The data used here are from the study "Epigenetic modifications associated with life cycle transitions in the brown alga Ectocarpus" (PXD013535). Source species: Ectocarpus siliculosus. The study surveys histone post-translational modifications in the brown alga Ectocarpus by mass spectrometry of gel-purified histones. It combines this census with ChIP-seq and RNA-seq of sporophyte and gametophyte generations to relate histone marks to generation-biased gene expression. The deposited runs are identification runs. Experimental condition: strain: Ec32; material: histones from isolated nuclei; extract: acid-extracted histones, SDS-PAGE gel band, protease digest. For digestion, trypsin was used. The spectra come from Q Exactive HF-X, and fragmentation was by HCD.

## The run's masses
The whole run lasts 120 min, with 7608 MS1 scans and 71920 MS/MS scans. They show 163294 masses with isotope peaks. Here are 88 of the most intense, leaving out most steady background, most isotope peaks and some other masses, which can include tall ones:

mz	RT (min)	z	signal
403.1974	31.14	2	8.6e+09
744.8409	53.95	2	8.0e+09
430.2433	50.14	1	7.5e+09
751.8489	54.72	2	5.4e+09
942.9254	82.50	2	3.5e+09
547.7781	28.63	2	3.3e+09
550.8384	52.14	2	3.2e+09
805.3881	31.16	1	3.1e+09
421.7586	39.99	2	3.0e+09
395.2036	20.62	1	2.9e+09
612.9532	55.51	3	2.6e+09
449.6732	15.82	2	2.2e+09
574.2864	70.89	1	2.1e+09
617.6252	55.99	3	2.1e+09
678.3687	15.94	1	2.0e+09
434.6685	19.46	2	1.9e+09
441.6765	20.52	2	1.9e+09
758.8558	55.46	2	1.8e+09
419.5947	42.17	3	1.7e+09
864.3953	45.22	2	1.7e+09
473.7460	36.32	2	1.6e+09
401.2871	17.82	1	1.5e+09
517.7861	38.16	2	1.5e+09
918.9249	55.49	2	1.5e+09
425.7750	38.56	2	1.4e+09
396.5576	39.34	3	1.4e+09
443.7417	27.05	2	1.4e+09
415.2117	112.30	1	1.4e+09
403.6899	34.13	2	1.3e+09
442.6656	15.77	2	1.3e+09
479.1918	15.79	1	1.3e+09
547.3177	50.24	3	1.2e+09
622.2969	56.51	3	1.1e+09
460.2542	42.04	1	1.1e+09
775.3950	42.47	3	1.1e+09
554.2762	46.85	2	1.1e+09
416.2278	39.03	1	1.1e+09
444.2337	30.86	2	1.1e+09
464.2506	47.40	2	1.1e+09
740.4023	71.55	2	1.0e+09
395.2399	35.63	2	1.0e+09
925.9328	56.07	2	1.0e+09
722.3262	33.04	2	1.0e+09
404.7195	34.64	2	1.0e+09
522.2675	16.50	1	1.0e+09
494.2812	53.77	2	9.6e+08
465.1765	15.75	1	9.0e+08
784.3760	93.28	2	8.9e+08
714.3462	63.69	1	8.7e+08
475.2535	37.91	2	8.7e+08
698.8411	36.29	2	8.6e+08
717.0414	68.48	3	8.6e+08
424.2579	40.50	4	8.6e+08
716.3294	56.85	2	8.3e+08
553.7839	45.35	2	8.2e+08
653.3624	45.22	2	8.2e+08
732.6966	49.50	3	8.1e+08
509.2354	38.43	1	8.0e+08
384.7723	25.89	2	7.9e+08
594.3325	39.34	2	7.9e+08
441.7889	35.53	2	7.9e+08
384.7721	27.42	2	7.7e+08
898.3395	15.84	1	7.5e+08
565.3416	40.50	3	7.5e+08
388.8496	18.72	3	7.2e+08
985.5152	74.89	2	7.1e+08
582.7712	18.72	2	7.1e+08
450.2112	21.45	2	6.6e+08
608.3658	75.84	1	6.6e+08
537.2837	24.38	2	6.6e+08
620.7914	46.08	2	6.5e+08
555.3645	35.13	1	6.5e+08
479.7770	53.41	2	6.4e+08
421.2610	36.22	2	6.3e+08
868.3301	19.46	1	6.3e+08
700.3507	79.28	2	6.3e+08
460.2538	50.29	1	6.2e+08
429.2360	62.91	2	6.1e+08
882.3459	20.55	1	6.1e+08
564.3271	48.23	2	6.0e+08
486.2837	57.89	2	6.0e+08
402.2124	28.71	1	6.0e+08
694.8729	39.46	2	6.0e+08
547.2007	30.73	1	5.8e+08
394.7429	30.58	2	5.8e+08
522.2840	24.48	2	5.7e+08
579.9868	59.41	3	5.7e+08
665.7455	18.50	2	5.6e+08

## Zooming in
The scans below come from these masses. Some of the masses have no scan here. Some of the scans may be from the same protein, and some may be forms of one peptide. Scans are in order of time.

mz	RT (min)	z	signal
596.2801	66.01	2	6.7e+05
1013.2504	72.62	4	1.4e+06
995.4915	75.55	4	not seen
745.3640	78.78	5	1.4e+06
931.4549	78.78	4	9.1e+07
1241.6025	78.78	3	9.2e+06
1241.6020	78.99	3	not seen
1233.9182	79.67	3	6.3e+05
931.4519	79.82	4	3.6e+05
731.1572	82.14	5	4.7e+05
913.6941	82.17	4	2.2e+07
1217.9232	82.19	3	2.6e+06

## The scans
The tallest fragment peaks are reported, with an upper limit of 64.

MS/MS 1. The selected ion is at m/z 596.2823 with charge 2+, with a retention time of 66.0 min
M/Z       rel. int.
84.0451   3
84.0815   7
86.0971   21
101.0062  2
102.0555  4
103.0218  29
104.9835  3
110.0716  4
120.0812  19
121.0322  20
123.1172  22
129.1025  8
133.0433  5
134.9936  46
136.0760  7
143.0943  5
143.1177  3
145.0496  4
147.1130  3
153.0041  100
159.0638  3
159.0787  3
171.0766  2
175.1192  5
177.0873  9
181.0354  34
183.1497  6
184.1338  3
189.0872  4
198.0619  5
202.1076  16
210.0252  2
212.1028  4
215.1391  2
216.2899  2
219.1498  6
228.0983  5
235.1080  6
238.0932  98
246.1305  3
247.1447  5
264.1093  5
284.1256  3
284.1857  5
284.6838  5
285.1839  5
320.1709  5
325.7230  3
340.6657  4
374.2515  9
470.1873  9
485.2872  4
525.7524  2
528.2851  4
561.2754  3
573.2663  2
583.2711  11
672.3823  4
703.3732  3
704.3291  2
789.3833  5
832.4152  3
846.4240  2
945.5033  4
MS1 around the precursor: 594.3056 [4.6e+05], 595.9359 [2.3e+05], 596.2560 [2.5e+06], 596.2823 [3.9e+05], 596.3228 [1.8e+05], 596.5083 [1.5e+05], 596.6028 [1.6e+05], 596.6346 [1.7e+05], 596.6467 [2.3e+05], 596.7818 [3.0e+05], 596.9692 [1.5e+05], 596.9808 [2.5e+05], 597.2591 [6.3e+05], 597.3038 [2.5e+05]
Possible peptides:
* NPEEIPFTSTG 0.50
Source protein: Glyceraldehyde-3-phosphate dehydrogenase (GAP, D7FSU9), if the peptide is right
Explained peaks: 86.0971 -> imm. L/I, 120.0812 -> imm. F, 583.2711 -> b_5, 177.0873 -> y_2, 470.1873 -> b_4, 102.0555 -> imm. E, 212.1028 -> b_2, 159.0787 -> y_2-H2O, 84.0451 -> imm. E-H2O

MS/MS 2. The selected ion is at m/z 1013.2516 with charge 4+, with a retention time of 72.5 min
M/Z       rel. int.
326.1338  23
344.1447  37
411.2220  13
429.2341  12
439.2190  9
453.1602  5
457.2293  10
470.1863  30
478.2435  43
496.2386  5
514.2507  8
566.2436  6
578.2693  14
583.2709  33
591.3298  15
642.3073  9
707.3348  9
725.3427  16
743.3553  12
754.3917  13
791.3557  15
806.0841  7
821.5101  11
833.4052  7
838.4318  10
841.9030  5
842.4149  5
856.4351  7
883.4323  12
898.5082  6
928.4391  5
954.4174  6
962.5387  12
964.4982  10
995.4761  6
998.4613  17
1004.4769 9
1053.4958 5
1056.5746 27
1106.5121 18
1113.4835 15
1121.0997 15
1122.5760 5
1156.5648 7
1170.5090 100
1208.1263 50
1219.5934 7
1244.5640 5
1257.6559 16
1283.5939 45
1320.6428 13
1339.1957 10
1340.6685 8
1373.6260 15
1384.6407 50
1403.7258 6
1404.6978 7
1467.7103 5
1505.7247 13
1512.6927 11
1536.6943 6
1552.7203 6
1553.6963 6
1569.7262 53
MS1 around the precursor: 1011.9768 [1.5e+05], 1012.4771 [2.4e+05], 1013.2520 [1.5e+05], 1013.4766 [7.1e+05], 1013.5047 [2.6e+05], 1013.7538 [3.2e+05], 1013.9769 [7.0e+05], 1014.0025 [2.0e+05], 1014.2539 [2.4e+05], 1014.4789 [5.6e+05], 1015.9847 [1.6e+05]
Possible peptides:
* NPEEIPFTSTGAEYVC[Carbamidomethyl]E[Methyl]STGAFLTEEKVQPHLKAGAK 0.65
* NPEEIPFTSTGAEYVC[Carbamidomethyl]ESTGAFLTEEK[Methyl]VQPHLKAGAK 0.25
Source protein: Glyceraldehyde-3-phosphate dehydrogenase (GAP, D7FSU9)
Explained peaks for the first candidate: 1208.1263 -> y_22^2, 583.2709 -> b_5, 470.1863 -> b_4, 1056.5746 -> y_20^2, 998.4613 -> b_9-NH3, 1257.6559 -> y_23^2, 1373.6260 -> b_13, 962.5387 -> y_18^2, 821.5101 -> y_8, 1339.1957 -> y_24^2, 1156.5648 -> y_32^3, 1403.7258 -> y_25^2, 898.5082 -> y_16^2, 566.2436 -> b_5-NH3, 1536.6943 -> b_14, 1467.7103 -> y_27^2, 1244.5640 -> b_12, 928.4391 -> b_8, 453.1602 -> b_4-NH3
Probably mixed in: EVDIGQTLGDDEYIGM[Oxidation]VR (2+, m/z 1013.47): 344.1447 -> b_3, 457.2293 -> b_4, 478.2435 -> y_4, 514.2507 -> b_5, 591.3298 -> y_5, 642.3073 -> b_6, 743.3553 -> b_7, 754.3917 -> y_6, 883.4323 -> y_7, 1113.4835 -> y_9, 1170.5090 -> y_10, 1283.5939 -> y_11, 1384.6407 -> y_12, 1512.6927 -> y_13, 1569.7262 -> y_14

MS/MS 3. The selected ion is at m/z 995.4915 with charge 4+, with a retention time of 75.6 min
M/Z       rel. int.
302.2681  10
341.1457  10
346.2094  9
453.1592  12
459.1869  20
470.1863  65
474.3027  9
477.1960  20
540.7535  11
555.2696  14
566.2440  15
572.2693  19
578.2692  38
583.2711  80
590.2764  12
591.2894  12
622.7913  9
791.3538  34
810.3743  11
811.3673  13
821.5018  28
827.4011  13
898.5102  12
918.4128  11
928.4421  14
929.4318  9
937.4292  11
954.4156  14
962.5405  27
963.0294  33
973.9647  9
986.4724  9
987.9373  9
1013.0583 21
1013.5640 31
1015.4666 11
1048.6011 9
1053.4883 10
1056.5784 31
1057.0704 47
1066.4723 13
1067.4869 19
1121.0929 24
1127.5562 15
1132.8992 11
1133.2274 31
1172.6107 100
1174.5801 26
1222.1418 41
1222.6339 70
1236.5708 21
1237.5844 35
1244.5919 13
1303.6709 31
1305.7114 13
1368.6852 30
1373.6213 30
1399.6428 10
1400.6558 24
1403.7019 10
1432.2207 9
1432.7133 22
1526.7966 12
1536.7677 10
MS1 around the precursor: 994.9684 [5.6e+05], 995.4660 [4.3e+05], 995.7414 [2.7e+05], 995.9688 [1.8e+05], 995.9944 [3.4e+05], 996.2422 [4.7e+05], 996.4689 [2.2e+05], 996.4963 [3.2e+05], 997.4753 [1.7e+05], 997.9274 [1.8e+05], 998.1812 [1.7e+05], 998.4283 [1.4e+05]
Possible peptides:
* NPEEIPFTSTGAEYVCESTGAFLTEEKVQPHLKAGAK 0.99
Source protein: Glyceraldehyde-3-phosphate dehydrogenase (GAP, D7FSU9)
Explained peaks: 1172.6107 -> y_22^2, 583.2711 -> b_5, 1222.6339 -> y_23^2 13C, 470.1863 -> b_4, 1222.1418 -> y_23^2, 1303.6709 -> y_24^2, 1013.5640 -> y_19^2 13C, 1056.5784 -> y_20^2, 1133.2274 -> y_32^3 13C, 1373.6213 -> b_13, 821.5018 -> y_8, 962.5405 -> y_18^2, 1121.0929 -> y_21^2, 1432.7133 -> y_27^2 13C, 1013.0583 -> y_19^2, 566.2440 -> b_5-NH3, 928.4421 -> b_8, 1244.5919 -> b_12, 827.4011 -> b_7, 453.1592 -> b_4-NH3, 898.5102 -> y_16^2, 1132.8992 -> y_32^3, 1015.4666 -> b_9, 810.3743 -> b_7-NH3, 1403.7019 -> y_26^2, 341.1457 -> b_3, 474.3027 -> y_5, 1432.2207 -> y_27^2, 346.2094 -> y_4

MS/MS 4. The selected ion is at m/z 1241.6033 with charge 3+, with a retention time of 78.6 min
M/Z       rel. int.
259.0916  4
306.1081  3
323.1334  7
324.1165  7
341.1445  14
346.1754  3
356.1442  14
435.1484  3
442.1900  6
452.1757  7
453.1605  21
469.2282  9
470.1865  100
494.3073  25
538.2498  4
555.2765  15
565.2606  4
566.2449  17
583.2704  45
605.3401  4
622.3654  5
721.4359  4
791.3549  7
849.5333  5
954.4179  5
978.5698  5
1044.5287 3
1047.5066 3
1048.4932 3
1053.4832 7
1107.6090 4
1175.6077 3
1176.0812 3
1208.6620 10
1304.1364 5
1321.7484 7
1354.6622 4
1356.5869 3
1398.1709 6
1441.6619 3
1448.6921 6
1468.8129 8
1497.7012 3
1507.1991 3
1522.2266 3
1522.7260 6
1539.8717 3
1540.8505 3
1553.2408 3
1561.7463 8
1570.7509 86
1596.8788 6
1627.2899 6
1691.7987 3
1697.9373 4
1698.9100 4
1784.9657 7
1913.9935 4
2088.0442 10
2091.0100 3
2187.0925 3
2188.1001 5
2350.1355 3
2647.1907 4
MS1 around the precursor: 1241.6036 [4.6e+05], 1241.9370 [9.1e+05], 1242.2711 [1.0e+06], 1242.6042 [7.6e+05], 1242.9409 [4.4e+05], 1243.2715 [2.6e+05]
Relative to scan 3, the neutral mass is about 256.15 Da lighter. Shared peaks include scan 3's b_3, b_4 and b_5. Moved by the same mass, divided by the ion's charge: that scan's y_22^2 to 1044.5287 (y_18^2 here), y_24^2 to 1175.6077 (y_20^2 here), y_27^2 to 1304.1364 (y_23^2 here).
Possible peptides:
* NPEEIPFTSTGAEYVC[Carbamidomethyl]E[Methyl]STGAFLTEEKVQPHLK 0.98
Source protein: Glyceraldehyde-3-phosphate dehydrogenase (GAP, D7FSU9)
Explained peaks: 470.1865 -> b_4, 1570.7509 -> y_28^2, 583.2704 -> b_5, 494.3073 -> y_4, 453.1605 -> b_4-NH3, 566.2449 -> b_5-NH3, 555.2765 -> a_5, 356.1442 -> int(PEE), 341.1445 -> b_3, 2088.0442 -> y_18, 1208.6620 -> y_10, 469.2282 -> int(PEEI), 1468.8129 -> y_12, 1561.7463 -> y_28-H2O^2, 1784.9657 -> y_16, 452.1757 -> b_4-H2O, 323.1334 -> b_3-H2O, 1321.7484 -> y_11, 324.1165 -> b_3-NH3, 1522.7260 -> y_27^2 13C, 1596.8788 -> y_14, 1398.1709 -> y_25^2, 1627.2899 -> y_29^2, 442.1900 -> a_4, 1448.6921 -> y_26^2, 978.5698 -> y_8, 1304.1364 -> y_23^2, 849.5333 -> y_7, 622.3654 -> y_5, 2188.1001 -> y_19 13C, 1107.6090 -> y_9, 605.3401 -> y_5-NH3, 721.4359 -> y_6, 1354.6622 -> y_24^2, 565.2606 -> b_5-H2O, 259.0916 -> int(EE), 1697.9373 -> y_15, 1044.5287 -> y_18^2, 1356.5869 -> b_13-NH3, 2350.1355 -> y_20, 346.1754 -> int(PFT), 1175.6077 -> y_20^2, 2187.0925 -> y_19, 1522.2266 -> y_27^2, 1539.8717 -> y_13, 1691.7987 -> y_30^2

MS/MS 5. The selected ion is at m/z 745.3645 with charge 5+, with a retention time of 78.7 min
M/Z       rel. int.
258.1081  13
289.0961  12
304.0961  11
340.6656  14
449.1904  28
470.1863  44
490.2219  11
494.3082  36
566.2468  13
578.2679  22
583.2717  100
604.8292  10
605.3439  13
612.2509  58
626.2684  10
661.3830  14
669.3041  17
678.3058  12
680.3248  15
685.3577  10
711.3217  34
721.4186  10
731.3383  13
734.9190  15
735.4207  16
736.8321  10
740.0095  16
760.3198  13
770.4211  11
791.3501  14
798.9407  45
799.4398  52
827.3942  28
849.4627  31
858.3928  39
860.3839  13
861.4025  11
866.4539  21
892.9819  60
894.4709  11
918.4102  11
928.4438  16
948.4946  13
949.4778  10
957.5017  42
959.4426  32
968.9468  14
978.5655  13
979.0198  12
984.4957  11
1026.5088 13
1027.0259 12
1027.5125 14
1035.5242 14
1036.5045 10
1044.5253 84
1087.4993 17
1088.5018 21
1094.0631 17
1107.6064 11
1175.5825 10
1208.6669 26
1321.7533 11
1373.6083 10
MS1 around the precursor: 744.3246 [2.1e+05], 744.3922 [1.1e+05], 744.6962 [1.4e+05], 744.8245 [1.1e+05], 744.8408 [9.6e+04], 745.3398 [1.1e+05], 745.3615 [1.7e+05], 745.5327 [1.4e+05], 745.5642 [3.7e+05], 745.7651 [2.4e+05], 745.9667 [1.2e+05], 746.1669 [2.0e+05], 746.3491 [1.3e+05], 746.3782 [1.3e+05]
Same neutral mass as scan 4, at another charge and at about the same time. Shared peaks include that scan's b_5, y_4, y_8, y_9, y_10, y_11, y_18^2 and y_20^2.
Possible peptides:
* NPEEIPFTSTGAEYVC[Carbamidomethyl]E[Methyl]STGAFLTEEKVQPHLK 0.99
Source protein: Glyceraldehyde-3-phosphate dehydrogenase (GAP, D7FSU9)
Explained peaks: 583.2717 -> b_5, 1044.5253 -> y_18^2, 892.9819 -> y_16^2, 799.4398 -> y_14^2 13C, 798.9407 -> y_14^2, 470.1863 -> b_4, 494.3082 -> y_4, 849.4627 -> y_15^2, 827.3942 -> b_7, 1208.6669 -> y_10, 1094.0631 -> y_19^2, 928.4438 -> b_8, 735.4207 -> y_12^2 13C, 680.3248 -> b_6, 734.9190 -> y_12^2, 1035.5242 -> y_18-H2O^2, 661.3830 -> y_11^2, 978.5655 -> y_8, 605.3439 -> y_5-NH3, 566.2468 -> b_5-NH3, 258.1081 -> int(GAE), 1321.7533 -> y_11, 1107.6064 -> y_9, 304.0961 -> int(C[Carbamidomethyl]E[Methyl]), 770.4211 -> y_13^2, 1175.5825 -> y_20^2, 1373.6083 -> b_13, 604.8292 -> y_10^2

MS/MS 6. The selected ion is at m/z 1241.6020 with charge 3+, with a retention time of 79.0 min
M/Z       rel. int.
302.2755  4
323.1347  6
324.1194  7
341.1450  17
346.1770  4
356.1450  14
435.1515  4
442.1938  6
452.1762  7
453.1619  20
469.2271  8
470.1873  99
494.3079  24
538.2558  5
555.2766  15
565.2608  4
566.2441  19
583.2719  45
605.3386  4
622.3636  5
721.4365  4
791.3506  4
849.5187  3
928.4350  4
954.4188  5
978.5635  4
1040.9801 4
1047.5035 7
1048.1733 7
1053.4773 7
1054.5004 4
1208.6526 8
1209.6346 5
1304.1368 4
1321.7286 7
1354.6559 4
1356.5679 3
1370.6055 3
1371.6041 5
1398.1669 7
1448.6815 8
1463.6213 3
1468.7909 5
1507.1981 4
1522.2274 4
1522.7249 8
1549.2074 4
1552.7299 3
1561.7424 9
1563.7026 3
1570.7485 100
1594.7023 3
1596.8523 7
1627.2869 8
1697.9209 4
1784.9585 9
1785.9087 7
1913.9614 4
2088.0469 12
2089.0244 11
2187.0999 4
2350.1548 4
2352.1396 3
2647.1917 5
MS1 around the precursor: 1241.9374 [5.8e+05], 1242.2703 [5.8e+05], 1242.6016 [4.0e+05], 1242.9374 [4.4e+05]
Same neutral mass as scan 5, in a different charge state and at about the same time. The peaks in common include that scan's b_4, b_5, b_8, y_4, y_8, y_10 and y_11.
Possible peptides:
* NPEEIPFTSTGAEYVC[Carbamidomethyl]E[Methyl]STGAFLTEEKVQPHLK 0.95
Source protein: Glyceraldehyde-3-phosphate dehydrogenase (GAP, D7FSU9)
Explained peaks: 1570.7485 -> y_28^2, 470.1873 -> b_4, 583.2719 -> b_5, 494.3079 -> y_4, 453.1619 -> b_4-NH3, 566.2441 -> b_5-NH3, 341.1450 -> b_3, 555.2766 -> a_5, 356.1450 -> int(PEE), 2088.0469 -> y_18, 1561.7424 -> y_28-H2O^2, 1784.9585 -> y_16, 1627.2869 -> y_29^2, 1522.7249 -> y_27^2 13C, 1448.6815 -> y_26^2, 469.2271 -> int(PEEI), 1208.6526 -> y_10, 324.1194 -> b_3-NH3, 452.1762 -> b_4-H2O, 1398.1669 -> y_25^2, 1321.7286 -> y_11, 1596.8523 -> y_14, 323.1347 -> b_3-H2O, 622.3636 -> y_5, 1468.7909 -> y_12, 1354.6559 -> y_24^2, 1304.1368 -> y_23^2, 928.4350 -> b_8, 1697.9209 -> y_15, 1522.2274 -> y_27^2, 721.4365 -> y_6, 2350.1548 -> y_20, 605.3386 -> y_5-NH3, 565.2608 -> b_5-H2O, 978.5635 -> y_8, 2187.0999 -> y_19, 1356.5679 -> b_13-NH3, 849.5187 -> y_7

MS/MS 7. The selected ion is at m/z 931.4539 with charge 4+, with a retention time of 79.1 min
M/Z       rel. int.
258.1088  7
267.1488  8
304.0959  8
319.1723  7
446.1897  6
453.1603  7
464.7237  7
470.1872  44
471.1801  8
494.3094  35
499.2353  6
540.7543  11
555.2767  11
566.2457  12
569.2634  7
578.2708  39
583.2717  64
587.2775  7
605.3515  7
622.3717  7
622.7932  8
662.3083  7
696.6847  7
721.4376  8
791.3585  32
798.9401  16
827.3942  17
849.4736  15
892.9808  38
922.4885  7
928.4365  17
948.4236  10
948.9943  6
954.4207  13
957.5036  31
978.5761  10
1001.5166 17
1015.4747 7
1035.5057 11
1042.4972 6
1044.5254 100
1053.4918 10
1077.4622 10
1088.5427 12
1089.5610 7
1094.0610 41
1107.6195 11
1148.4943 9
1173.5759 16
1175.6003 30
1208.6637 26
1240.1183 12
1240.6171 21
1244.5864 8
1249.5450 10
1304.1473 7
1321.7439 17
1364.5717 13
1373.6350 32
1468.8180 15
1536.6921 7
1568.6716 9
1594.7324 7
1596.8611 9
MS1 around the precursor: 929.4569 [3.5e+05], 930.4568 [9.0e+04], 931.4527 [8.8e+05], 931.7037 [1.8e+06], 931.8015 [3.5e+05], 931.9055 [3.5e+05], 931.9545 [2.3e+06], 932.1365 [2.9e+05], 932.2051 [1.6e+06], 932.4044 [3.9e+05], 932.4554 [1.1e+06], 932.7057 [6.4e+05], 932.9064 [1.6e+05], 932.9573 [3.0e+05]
Same neutral mass as scan 5, in a different charge state and at about the same time. The peaks in common include that scan's y_10, y_11, y_14^2, y_15^2, y_16^2, y_18^2, y_19^2 and y_20^2.
Possible peptides:
* NPEEIPFTSTGAEYVC[Carbamidomethyl]E[Methyl]STGAFLTEEKVQPHLK 0.99
Source protein: Glyceraldehyde-3-phosphate dehydrogenase (GAP, D7FSU9)
Explained peaks: 1044.5254 -> y_18^2, 583.2717 -> b_5, 470.1872 -> b_4, 1094.0610 -> y_19^2, 892.9808 -> y_16^2, 494.3094 -> y_4, 1373.6350 -> b_13, 1175.6003 -> y_20^2, 1208.6637 -> y_10, 1240.6171 -> y_21^2 13C, 827.3942 -> b_7, 928.4365 -> b_8, 1321.7439 -> y_11, 798.9401 -> y_14^2, 1468.8180 -> y_12, 849.4736 -> y_15^2, 1240.1183 -> y_21^2, 566.2457 -> b_5-NH3, 1035.5057 -> y_18-H2O^2, 555.2767 -> a_5, 1107.6195 -> y_9, 978.5761 -> y_8, 1596.8611 -> y_14, 721.4376 -> y_6, 1244.5864 -> b_12, 304.0959 -> int(C[Carbamidomethyl]E[Methyl]), 622.3717 -> y_5, 662.3083 -> b_6-H2O, 1304.1473 -> y_23^2, 696.6847 -> y_18^3, 605.3515 -> y_5-NH3, 1015.4747 -> b_9, 258.1088 -> int(GAE), 1536.6921 -> b_14, 453.1603 -> b_4-NH3
Probably mixed in: FFGFDTAENEEAWGSR (2+, m/z 931.90): 319.1723 -> y_3, 499.2353 -> b_4, 948.4236 -> y_8, 1077.4622 -> y_9, 1148.4943 -> y_10, 1249.5450 -> y_11, 1364.5717 -> y_12, 1568.6716 -> y_14

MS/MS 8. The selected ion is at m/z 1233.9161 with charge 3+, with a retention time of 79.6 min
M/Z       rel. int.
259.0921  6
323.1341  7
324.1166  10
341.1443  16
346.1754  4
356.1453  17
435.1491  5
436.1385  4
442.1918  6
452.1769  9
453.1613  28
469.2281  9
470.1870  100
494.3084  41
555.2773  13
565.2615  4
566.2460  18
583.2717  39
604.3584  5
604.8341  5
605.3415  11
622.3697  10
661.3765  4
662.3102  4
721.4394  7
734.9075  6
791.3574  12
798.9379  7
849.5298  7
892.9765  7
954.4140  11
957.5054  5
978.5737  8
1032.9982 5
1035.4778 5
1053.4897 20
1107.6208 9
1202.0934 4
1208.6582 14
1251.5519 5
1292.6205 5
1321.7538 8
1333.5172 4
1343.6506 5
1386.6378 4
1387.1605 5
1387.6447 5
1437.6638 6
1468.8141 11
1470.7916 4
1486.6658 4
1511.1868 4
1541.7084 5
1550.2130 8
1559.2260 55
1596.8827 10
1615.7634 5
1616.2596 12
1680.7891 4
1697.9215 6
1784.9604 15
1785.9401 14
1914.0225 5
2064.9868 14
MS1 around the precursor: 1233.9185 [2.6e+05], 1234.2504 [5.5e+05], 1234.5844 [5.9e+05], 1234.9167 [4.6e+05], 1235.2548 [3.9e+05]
Compared with scan 6, the neutral mass is about 23.06 Da lighter. Recurring here: that scan's y_7, y_8, y_10, y_11, y_12, y_14, y_15 and y_16. Moved by the same mass, divided by the ion's charge: scan 6's y_18 to 2064.9868, y_23^2 to 1292.6205, y_25^2 to 1386.6378, y_28^2 to 1559.2260, y_29^2 to 1615.7634.
Possible peptides:
* NPEEIPFTSTGAEYVC[Trioxidation]ESTGAFLTEEKVQPHLK 0.90
Source protein: Glyceraldehyde-3-phosphate dehydrogenase (GAP, D7FSU9)
Explained peaks: 470.1870 -> b_4, 1559.2260 -> y_28^2, 494.3084 -> y_4, 583.2717 -> b_5, 453.1613 -> b_4-NH3, 566.2460 -> b_5-NH3, 356.1453 -> int(PEE), 341.1443 -> b_3, 1784.9604 -> y_16, 1208.6582 -> y_10, 2064.9868 -> y_18, 555.2773 -> a_5, 1616.2596 -> y_29^2 13C, 1468.8141 -> y_12, 605.3415 -> y_5-NH3, 622.3697 -> y_5, 324.1166 -> b_3-NH3, 1596.8827 -> y_14, 469.2281 -> int(PEEI), 1107.6208 -> y_9, 452.1769 -> b_4-H2O, 1321.7538 -> y_11, 978.5737 -> y_8, 1550.2130 -> y_28-H2O^2, 849.5298 -> y_7, 323.1341 -> b_3-H2O, 798.9379 -> y_14^2, 892.9765 -> y_16^2, 721.4394 -> y_6, 259.0921 -> int(EE), 442.1918 -> a_4, 734.9075 -> y_12^2, 1697.9215 -> y_15, 1615.7634 -> y_29^2, 604.8341 -> y_10^2, 1914.0225 -> y_17, 957.5054 -> y_17^2, 1292.6205 -> y_23^2, 1032.9982 -> y_18^2, 662.3102 -> b_6-H2O, 1386.6378 -> y_25^2, 565.2615 -> b_5-H2O, 661.3765 -> y_11^2, 346.1754 -> int(PFT)

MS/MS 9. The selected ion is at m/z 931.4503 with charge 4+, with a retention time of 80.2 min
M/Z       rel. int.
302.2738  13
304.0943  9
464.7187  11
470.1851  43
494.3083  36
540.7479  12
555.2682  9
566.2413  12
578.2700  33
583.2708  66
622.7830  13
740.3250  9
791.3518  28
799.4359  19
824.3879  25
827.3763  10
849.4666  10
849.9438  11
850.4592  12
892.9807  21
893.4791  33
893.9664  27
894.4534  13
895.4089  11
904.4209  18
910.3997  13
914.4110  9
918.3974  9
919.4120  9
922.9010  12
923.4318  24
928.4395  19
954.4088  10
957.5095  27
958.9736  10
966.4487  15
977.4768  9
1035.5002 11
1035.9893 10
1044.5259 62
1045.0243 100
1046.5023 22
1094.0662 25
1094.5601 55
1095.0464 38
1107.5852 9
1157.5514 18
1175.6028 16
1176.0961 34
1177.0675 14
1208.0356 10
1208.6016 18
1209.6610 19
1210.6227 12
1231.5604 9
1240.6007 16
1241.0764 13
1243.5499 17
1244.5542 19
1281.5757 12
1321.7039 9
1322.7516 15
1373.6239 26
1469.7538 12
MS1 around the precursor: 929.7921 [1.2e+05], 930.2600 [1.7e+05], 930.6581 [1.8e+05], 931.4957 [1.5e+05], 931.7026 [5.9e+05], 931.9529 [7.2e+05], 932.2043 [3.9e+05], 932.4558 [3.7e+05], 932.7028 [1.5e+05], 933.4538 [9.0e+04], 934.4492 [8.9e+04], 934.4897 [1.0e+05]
Same neutral mass as scan 6, at another charge. A modification may sit on another residue here, which would move the fragments between the two sites. Shared peaks include that scan's b_4, b_5, b_8 and y_4.
Possible peptides:
* NPEEIPFTSTGAEYVC[Carbamidomethyl]ESTGAFLTEEK[Methyl]VQPHLK 0.50
* NPEEIPFTSTGAEYVC[Carbamidomethyl]E[Methyl]STGAFLTEEKVQPHLK 0.10
Source protein: Glyceraldehyde-3-phosphate dehydrogenase (GAP, D7FSU9), if the peptide is right
Explained peaks for the first candidate: 1045.0243 -> y_18^2 13C, 583.2708 -> b_5, 1044.5259 -> y_18^2, 1094.5601 -> y_19^2 13C, 470.1851 -> b_4, 494.3083 -> y_4, 1176.0961 -> y_20^2 13C, 1373.6239 -> b_13, 1094.0662 -> y_19^2, 928.4395 -> b_8, 1175.6028 -> y_20^2, 566.2413 -> b_5-NH3

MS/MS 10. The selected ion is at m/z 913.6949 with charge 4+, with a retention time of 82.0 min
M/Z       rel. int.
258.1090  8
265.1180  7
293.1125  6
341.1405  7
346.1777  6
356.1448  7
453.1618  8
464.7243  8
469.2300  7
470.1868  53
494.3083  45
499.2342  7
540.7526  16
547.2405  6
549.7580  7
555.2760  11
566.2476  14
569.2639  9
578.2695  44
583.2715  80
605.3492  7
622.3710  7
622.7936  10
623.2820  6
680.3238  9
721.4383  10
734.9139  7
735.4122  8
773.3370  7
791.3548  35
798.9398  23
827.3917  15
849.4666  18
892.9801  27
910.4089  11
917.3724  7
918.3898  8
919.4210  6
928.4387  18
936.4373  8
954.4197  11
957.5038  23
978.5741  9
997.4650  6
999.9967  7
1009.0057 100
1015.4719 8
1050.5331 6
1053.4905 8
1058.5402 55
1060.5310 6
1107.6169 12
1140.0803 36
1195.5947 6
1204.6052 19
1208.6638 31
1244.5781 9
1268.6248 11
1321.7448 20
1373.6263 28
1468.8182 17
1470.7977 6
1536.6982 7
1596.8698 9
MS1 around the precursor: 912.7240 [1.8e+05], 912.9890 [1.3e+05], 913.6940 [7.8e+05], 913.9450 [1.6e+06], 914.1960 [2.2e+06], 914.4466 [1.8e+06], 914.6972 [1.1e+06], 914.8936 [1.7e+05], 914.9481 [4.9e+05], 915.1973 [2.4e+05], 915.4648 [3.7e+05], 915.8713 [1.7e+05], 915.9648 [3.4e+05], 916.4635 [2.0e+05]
Against scan 8, this peptide measures about 47.98 Da lighter. The peaks in common include that scan's y_10, y_11, y_12, y_12^2, y_14, y_14^2, y_16^2 and y_17^2. Moved by the same mass, divided by the ion's charge: scan 8's y_18^2 to 1009.0057, y_23^2 to 1268.6248.
Possible peptides:
* NPEEIPFTSTGAEYVCESTGAFLTEEKVQPHLK 0.98
Source protein: Glyceraldehyde-3-phosphate dehydrogenase (GAP, D7FSU9)
Explained peaks: 1009.0057 -> y_18^2, 583.2715 -> b_5, 1058.5402 -> y_19^2, 470.1868 -> b_4, 494.3083 -> y_4, 1140.0803 -> y_20^2, 1208.6638 -> y_10, 1373.6263 -> b_13, 892.9801 -> y_16^2, 957.5038 -> y_17^2, 798.9398 -> y_14^2, 1321.7448 -> y_11, 1204.6052 -> y_21^2, 928.4387 -> b_8, 849.4666 -> y_15^2, 1468.8182 -> y_12, 827.3917 -> b_7, 566.2476 -> b_5-NH3, 1107.6169 -> y_9, 1268.6248 -> y_23^2, 555.2760 -> a_5, 721.4383 -> y_6, 978.5741 -> y_8, 1244.5781 -> b_12, 1596.8698 -> y_14, 680.3238 -> b_6, 1015.4719 -> b_9, 453.1618 -> b_4-NH3, 735.4122 -> y_12^2 13C, 258.1090 -> int(GAE), 734.9139 -> y_12^2, 265.1180 -> int(EY-CO), 999.9967 -> y_18-H2O^2, 469.2300 -> int(PEEI), 341.1405 -> b_3, 622.3710 -> y_5, 1536.6982 -> b_14, 356.1448 -> int(PEE), 346.1777 -> int(PFT), 997.4650 -> b_9-H2O, 293.1125 -> int(EY), 1195.5947 -> y_21-H2O^2

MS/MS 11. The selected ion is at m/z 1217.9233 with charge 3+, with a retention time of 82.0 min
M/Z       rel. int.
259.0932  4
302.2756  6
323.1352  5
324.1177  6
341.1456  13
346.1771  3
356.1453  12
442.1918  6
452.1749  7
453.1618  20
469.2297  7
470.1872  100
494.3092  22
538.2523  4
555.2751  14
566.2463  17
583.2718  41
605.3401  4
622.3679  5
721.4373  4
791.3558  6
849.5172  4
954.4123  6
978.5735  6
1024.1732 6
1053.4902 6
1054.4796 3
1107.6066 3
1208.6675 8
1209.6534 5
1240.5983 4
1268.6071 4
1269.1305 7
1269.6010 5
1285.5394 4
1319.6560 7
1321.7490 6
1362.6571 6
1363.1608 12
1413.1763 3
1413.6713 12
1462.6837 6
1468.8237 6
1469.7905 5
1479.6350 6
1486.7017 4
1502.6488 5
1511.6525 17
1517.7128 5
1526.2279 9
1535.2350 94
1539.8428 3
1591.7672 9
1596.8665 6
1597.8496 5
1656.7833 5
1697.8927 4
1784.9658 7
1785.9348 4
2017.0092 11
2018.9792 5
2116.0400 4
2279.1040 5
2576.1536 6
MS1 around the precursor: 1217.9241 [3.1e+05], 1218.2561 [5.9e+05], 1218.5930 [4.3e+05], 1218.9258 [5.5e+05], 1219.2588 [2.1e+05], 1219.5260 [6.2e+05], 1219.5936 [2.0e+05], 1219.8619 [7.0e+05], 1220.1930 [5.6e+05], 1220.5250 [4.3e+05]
The same neutral mass as scan 10, at another charge and at about the same time. Recurring here: scan 10's y_6, y_8, y_9, y_10, y_11, y_12, y_14 and y_23^2.
Possible peptides:
* NPEEIPFTSTGAEYVCESTGAFLTEEKVQPHLK 0.99
Source protein: Glyceraldehyde-3-phosphate dehydrogenase (GAP, D7FSU9)
Explained peaks: 470.1872 -> b_4, 1535.2350 -> y_28^2, 583.2718 -> b_5, 494.3092 -> y_4, 453.1618 -> b_4-NH3, 566.2463 -> b_5-NH3, 555.2751 -> a_5, 341.1456 -> b_3, 1363.1608 -> y_25^2 13C, 356.1453 -> int(PEE), 2017.0092 -> y_18, 1526.2279 -> y_28-H2O^2, 1591.7672 -> y_29^2, 1208.6675 -> y_10, 1784.9658 -> y_16, 452.1749 -> b_4-H2O, 469.2297 -> int(PEEI), 1362.6571 -> y_25^2, 1468.8237 -> y_12, 442.1918 -> a_4, 324.1177 -> b_3-NH3, 1596.8665 -> y_14, 1321.7490 -> y_11, 978.5735 -> y_8, 323.1352 -> b_3-H2O, 622.3679 -> y_5, 2279.1040 -> y_20, 2116.0400 -> y_19, 1486.7017 -> y_27^2, 605.3401 -> y_5-NH3, 1697.8927 -> y_15, 259.0932 -> int(EE), 1268.6071 -> y_23^2, 721.4373 -> y_6, 849.5172 -> y_7, 1107.6066 -> y_9, 346.1771 -> int(PFT), 1413.1763 -> y_26^2, 1539.8428 -> y_13

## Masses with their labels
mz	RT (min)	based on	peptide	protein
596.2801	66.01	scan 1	NPEEIPFTSTG (uncertain)	GAP, if the peptide is right
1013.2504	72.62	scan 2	NPEEIPFTSTGAEYVC[Carbamidomethyl]E[Methyl]STGAFLTEEKVQPHLKAGAK (site uncertain)	GAP
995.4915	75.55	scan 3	NPEEIPFTSTGAEYVCESTGAFLTEEKVQPHLKAGAK	GAP
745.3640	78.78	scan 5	NPEEIPFTSTGAEYVC[Carbamidomethyl]E[Methyl]STGAFLTEEKVQPHLK	GAP
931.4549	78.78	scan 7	NPEEIPFTSTGAEYVC[Carbamidomethyl]E[Methyl]STGAFLTEEKVQPHLK	GAP
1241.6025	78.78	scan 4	NPEEIPFTSTGAEYVC[Carbamidomethyl]E[Methyl]STGAFLTEEKVQPHLK	GAP
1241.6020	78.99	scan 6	NPEEIPFTSTGAEYVC[Carbamidomethyl]E[Methyl]STGAFLTEEKVQPHLK	GAP
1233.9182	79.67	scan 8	NPEEIPFTSTGAEYVC[Trioxidation]ESTGAFLTEEKVQPHLK	GAP
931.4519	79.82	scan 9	NPEEIPFTSTGAEYVC[Carbamidomethyl]ESTGAFLTEEK[Methyl]VQPHLK (uncertain)	GAP, if the peptide is right
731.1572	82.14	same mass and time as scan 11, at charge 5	NPEEIPFTSTGAEYVCESTGAFLTEEKVQPHLK	GAP
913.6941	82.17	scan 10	NPEEIPFTSTGAEYVCESTGAFLTEEKVQPHLK	GAP
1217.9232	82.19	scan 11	NPEEIPFTSTGAEYVCESTGAFLTEEKVQPHLK	GAP

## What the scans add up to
- Scans 2, 3, 4, 5, 6, 7, 8, 10 and 11: 2 peptides of Glyceraldehyde-3-phosphate dehydrogenase (GAP, D7FSU9). These scans cover residues 122-158 of its 385 residues. Scans 1 and 9 may belong here too.